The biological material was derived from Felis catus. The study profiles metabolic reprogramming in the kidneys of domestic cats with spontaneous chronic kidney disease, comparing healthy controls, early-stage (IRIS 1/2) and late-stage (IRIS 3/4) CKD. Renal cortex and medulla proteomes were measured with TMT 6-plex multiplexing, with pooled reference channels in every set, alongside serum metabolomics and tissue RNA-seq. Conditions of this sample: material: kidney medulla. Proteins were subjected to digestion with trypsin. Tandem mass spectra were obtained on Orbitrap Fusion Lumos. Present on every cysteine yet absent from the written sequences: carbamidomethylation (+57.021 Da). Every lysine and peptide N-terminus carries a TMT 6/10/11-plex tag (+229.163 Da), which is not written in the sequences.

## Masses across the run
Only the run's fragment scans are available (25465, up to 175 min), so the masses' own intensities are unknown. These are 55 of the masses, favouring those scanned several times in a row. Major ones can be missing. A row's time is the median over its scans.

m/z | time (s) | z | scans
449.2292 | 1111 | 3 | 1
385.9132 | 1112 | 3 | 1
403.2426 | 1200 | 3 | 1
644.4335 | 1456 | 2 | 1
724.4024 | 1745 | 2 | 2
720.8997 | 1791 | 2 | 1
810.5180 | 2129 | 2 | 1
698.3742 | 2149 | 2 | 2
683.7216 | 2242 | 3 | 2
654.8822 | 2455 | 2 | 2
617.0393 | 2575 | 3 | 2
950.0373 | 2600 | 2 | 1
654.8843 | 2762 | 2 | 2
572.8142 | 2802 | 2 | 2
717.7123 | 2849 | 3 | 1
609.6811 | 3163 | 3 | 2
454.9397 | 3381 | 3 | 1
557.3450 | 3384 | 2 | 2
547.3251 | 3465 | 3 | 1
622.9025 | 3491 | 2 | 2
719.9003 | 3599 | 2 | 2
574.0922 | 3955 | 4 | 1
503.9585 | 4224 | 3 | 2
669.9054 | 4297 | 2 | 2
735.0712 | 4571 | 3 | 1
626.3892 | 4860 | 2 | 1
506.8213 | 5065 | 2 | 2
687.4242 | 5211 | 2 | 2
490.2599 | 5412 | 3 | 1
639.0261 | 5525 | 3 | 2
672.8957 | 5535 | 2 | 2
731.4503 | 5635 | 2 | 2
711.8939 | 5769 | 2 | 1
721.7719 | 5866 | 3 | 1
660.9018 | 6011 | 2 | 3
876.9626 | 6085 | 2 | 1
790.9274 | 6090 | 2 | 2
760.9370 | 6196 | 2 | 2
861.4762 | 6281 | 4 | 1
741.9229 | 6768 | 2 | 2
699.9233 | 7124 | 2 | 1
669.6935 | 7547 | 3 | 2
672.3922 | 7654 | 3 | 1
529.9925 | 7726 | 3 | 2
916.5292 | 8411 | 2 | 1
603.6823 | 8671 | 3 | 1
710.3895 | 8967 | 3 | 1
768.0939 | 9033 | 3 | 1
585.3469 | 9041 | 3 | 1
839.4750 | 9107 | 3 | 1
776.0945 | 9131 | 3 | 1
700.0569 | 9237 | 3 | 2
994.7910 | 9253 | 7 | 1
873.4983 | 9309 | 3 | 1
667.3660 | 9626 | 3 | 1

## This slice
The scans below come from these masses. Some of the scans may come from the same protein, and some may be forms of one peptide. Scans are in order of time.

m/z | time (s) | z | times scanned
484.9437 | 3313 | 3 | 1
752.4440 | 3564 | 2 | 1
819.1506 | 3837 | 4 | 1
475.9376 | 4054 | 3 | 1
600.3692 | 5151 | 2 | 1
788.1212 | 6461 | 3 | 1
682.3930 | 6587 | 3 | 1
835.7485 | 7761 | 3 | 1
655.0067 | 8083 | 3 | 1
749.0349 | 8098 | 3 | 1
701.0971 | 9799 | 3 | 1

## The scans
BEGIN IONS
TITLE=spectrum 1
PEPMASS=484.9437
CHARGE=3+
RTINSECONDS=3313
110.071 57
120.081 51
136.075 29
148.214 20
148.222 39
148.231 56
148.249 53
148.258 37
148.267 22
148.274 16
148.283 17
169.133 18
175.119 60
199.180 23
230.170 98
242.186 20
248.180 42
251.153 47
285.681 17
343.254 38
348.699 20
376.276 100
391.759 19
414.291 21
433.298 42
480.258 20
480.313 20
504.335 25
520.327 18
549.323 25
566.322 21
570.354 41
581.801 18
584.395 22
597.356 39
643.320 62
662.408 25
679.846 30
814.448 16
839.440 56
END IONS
Proposed sequence: DRIPVYSAFR
Estimated confidence: 0.90
Identified fragments:
230.170,tag ion
643.320,y5
175.119,y1
839.440,y7
120.081,immonium F
251.153,b2(2+)
597.356,b3-17
136.075,immonium Y
566.322,b8(2+)
480.258,y4

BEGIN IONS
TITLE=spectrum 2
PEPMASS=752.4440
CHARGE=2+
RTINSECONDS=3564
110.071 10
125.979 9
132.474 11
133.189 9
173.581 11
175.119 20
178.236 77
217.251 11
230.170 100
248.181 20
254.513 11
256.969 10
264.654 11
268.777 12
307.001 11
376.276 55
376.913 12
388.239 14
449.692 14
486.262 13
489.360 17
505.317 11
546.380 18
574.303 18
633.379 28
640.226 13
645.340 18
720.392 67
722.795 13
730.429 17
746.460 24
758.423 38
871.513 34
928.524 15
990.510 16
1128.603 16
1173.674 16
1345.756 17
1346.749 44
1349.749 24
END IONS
Proposed sequence: TGGEALLGAEK
Estimated confidence: 0.99
Identified fragments:
230.170,tag ion
376.276,y1
758.423,b6
871.513,b7
633.379,y4
746.460,y5
574.303,b4
645.340,b5
730.429,a6
1173.674,y10
1128.603,b10
928.524,b8
388.239,b2
505.317,y2

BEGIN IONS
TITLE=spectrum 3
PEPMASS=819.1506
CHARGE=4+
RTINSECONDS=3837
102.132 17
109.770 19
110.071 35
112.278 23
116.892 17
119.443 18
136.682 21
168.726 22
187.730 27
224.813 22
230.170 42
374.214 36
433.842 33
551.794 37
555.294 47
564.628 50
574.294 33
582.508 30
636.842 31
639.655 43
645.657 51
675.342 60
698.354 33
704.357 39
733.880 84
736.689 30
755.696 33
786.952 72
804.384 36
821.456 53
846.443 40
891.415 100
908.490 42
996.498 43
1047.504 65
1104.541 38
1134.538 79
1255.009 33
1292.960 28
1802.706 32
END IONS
Proposed sequence: SYIEVSHGLGHGPQQN(deam)GFSGVSETAEAQR at M+1
Estimated confidence: 0.80
Lower-ranked matches: SYIEVSHGLGHGPQQ(deam)NGFSGVSETAEAQR at M+1 (0.10)
Identified fragments (top candidate):
891.415,y8
733.880,b12(2+)
1134.538,y11
1047.504,y10
675.342,y6
821.456,b5
645.657,b16(3+)
564.628,b14(3+)
996.498,b17(2+)
230.170,tag ion
908.490,b6
846.443,b14(2+)
1104.541,b19-18(2+)
551.794,b8(2+)
374.214,y3
804.384,y7
110.071,immonium H
574.294,y5
636.842,b10(2+)

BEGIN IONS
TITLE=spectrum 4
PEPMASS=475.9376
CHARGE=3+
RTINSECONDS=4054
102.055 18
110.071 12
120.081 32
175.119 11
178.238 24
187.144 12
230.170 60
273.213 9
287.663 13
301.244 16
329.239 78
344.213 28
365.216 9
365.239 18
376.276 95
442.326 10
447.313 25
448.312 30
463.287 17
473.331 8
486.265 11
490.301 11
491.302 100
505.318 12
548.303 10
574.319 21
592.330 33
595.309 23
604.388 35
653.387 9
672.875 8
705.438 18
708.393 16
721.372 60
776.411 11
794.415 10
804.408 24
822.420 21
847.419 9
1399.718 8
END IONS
Proposed sequence: NFTETLDK
Estimated confidence: 0.99
Identified fragments:
491.302,y2
376.276,y1
721.372,b4
230.170,tag ion
604.388,y3
592.330,b3
120.081,immonium F
344.213,b1
804.408,b5-18
822.420,b5
574.319,b3-18
102.055,immonium E
705.438,y4
463.287,a2

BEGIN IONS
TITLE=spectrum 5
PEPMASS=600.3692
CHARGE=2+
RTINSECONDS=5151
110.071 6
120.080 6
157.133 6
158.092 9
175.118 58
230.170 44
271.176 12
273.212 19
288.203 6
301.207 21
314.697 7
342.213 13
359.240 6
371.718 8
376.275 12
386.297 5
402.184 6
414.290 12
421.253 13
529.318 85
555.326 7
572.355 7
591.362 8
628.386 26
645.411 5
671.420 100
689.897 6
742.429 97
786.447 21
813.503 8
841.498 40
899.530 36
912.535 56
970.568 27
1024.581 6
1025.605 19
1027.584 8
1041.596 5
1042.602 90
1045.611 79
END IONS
Proposed sequence: ALDVNVALR
Estimated confidence: 0.99
Identified fragments:
671.420,y6
742.429,b5
529.318,b3
175.118,y1
912.535,b7
230.170,tag ion
841.498,b6
899.530,y8
628.386,b4
301.207,b1
786.447,y7
273.212,a1
342.213,y3-17
271.176,y2-17
414.290,b2
158.092,y1-17
591.362,precursor-18(2+)
813.503,a6
555.326,y5-17
572.355,y5
288.203,y2
359.240,y3
386.297,a2

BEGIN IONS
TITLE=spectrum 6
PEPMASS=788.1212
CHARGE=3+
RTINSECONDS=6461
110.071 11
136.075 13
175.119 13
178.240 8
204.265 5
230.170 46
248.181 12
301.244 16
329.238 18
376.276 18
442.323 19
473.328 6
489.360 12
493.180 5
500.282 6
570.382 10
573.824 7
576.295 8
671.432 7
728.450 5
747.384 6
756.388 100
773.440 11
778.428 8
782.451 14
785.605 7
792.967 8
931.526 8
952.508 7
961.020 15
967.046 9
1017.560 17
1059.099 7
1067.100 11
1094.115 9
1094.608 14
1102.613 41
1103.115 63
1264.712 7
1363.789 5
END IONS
Proposed sequence: VLQTEQAVKEYNALAAR
Estimated confidence: 0.99
Identified fragments:
230.170,tag ion
442.323,b2
329.238,b1
1017.560,y16(2+)
301.244,a1
961.020,y15(2+)
782.451,precursor-17(3+)
1094.608,b16(2+)
175.119,y1
136.075,immonium Y
773.440,y12-17(2+)
570.382,b3
967.046,b13(2+)
792.967,b10(2+)
778.428,y7
931.526,b12(2+)
671.432,b4
952.508,y15-17(2+)
1059.099,b15(2+)
1264.712,y9
1363.789,y10
728.450,b9(2+)

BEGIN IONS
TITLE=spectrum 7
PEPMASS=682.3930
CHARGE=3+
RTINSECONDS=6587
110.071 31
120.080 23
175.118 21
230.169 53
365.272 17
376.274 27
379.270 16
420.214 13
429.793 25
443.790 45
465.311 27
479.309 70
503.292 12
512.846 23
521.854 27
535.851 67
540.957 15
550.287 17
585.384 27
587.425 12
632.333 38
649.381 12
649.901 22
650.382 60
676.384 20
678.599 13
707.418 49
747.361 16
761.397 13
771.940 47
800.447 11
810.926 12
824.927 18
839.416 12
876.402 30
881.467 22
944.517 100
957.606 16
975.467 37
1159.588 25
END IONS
Proposed sequence: KGLEAIVEDEVTQR
Estimated confidence: 0.99
Identified fragments:
479.309,b5(2+)
535.851,b6(2+)
230.169,tag ion
707.418,b9(2+)
771.940,b10(2+)
443.790,b4(2+)
632.333,y5
975.467,y8
876.402,y7
585.384,b7(2+)
1159.588,y10
649.901,b8(2+)
175.118,y1
676.384,precursor-18(3+)
747.361,y6
379.270,b3(2+)
957.606,b5
587.425,b1
503.292,y4

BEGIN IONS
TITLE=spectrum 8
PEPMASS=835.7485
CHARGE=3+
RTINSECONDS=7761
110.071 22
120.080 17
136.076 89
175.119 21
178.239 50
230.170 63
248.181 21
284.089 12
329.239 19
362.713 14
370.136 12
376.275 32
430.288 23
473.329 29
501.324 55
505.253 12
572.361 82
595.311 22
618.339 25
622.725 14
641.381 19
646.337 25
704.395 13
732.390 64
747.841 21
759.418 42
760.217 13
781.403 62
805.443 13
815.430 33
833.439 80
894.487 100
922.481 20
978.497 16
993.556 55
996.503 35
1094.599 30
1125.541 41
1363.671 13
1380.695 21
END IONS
Proposed sequence: VTAACTYEGDNTVLYLQMAR
Estimated confidence: 0.99
Identified fragments:
894.487,y7
136.076,immonium Y
572.361,b4
833.439,b6
732.390,b5
230.170,tag ion
781.403,y6
501.324,b3
993.556,y8
1125.541,b8
996.503,b7
815.430,b6-18
1094.599,y9
473.329,a3
618.339,y5
430.288,b2
175.119,y1
1380.695,y12
329.239,b1
978.497,b7-18
704.395,a5
1363.671,y12-17
805.443,a6
505.253,y4

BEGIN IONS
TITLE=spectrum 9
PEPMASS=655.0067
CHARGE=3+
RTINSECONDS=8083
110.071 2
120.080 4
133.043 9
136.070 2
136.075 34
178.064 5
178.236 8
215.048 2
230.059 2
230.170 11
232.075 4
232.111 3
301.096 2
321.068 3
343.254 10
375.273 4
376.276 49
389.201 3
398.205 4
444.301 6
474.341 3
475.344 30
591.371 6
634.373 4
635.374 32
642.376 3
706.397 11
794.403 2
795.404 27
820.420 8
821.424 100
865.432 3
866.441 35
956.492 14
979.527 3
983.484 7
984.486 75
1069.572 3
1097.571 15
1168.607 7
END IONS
Proposed sequence: ITFDDYIACCVK
Estimated confidence: 0.99
Identified fragments:
821.424,b5
984.486,b6
376.276,y1
866.441,y5
136.075,immonium Y
635.374,y3
475.344,y2
795.404,y4
1097.571,b7
956.492,a6
706.397,b4
230.170,tag ion
343.254,b1
133.043,immonium C(cam)
1168.607,b8
444.301,b2
591.371,b3
232.075,internal-AC
120.080,immonium F
398.205,y4(2+)
321.068,internal-CC
1069.572,a7
979.527,y6

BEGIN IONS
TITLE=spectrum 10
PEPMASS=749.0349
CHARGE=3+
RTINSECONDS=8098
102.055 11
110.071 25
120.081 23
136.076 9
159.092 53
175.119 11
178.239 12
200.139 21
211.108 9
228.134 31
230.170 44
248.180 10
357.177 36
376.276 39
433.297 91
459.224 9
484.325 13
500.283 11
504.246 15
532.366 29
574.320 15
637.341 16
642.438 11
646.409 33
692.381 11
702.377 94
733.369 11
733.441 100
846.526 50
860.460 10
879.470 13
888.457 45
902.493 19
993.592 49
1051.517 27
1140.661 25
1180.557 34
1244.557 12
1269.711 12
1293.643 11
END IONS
Proposed sequence: GWTQWIEGDELHLEM(ox)R
Estimated confidence: 0.90
Identified fragments:
702.377,b4
159.092,immonium W
888.457,b5
230.170,tag ion
1180.557,y10-64
1051.517,y9-64
110.071,immonium H
637.341,y5-64
574.320,b3
879.470,y7-64
1244.557,y10
500.283,y4-64
175.119,y1
1293.643,y11-64
102.055,immonium E
860.460,a5

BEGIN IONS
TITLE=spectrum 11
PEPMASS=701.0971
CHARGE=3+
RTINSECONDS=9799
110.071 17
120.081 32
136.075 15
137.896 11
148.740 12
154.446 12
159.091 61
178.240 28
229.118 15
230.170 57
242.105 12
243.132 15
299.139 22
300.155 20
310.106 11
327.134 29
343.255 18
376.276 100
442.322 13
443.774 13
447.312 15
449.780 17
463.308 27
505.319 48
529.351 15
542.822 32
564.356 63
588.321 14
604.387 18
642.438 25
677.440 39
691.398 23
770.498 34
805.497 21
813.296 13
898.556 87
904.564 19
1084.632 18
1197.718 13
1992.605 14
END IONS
Proposed sequence: LVSLQQWLVQLTSK
Estimated confidence: 0.99
Identified fragments:
376.276,y1
898.556,b6
564.356,y3
159.091,immonium W
230.170,tag ion
677.440,y4
770.498,b5
463.308,y2
642.438,b4
805.497,y5
904.564,y6
1084.632,b7
343.255,b1
529.351,b3
1197.718,b8
442.322,b2

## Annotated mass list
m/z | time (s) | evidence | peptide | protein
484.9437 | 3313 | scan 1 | DRIPVYSAFR | ENDOD1
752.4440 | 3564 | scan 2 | TGGEALLGAEK | PALM3
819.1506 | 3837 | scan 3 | SYIEVSHGLGHGPQQN(deam)GFSGVSETAEAQR at M+1 (uncertain) | SYNPO2
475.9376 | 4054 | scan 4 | NFTETLDK | ACOX2
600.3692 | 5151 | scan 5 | ALDVNVALR | RBP1
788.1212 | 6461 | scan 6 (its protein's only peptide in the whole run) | VLQTEQAVKEYNALAAR | AAMDC (rests on one peptide)
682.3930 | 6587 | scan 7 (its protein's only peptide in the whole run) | KGLEAIVEDEVTQR | GPAT3 (rests on one peptide)
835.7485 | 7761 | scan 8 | VTAACTYEGDNTVLYLQMAR | ACOX2
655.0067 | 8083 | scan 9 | ITFDDYIACCVK | SRI
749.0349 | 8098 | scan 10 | GWTQWIEGDELHLEM(ox)R | RBP1
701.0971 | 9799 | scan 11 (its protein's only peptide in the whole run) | LVSLQQWLVQLTSK | MT-ATP6 (rests on one peptide)

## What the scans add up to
- Scans 4 and 8: 2 peptides of Acyl-coenzyme A oxidase (ACOX2, A0ABI7YSE2). These scans cover residues 430-449 and 554-561 of its 681 residues.
- Scans 5 and 10: 2 peptides of Cytosolic fatty-acid binding proteins domain-containing protein (RBP1, A0ABI7XRT8). These scans cover residues 23-31 and 106-121 of its 135 residues.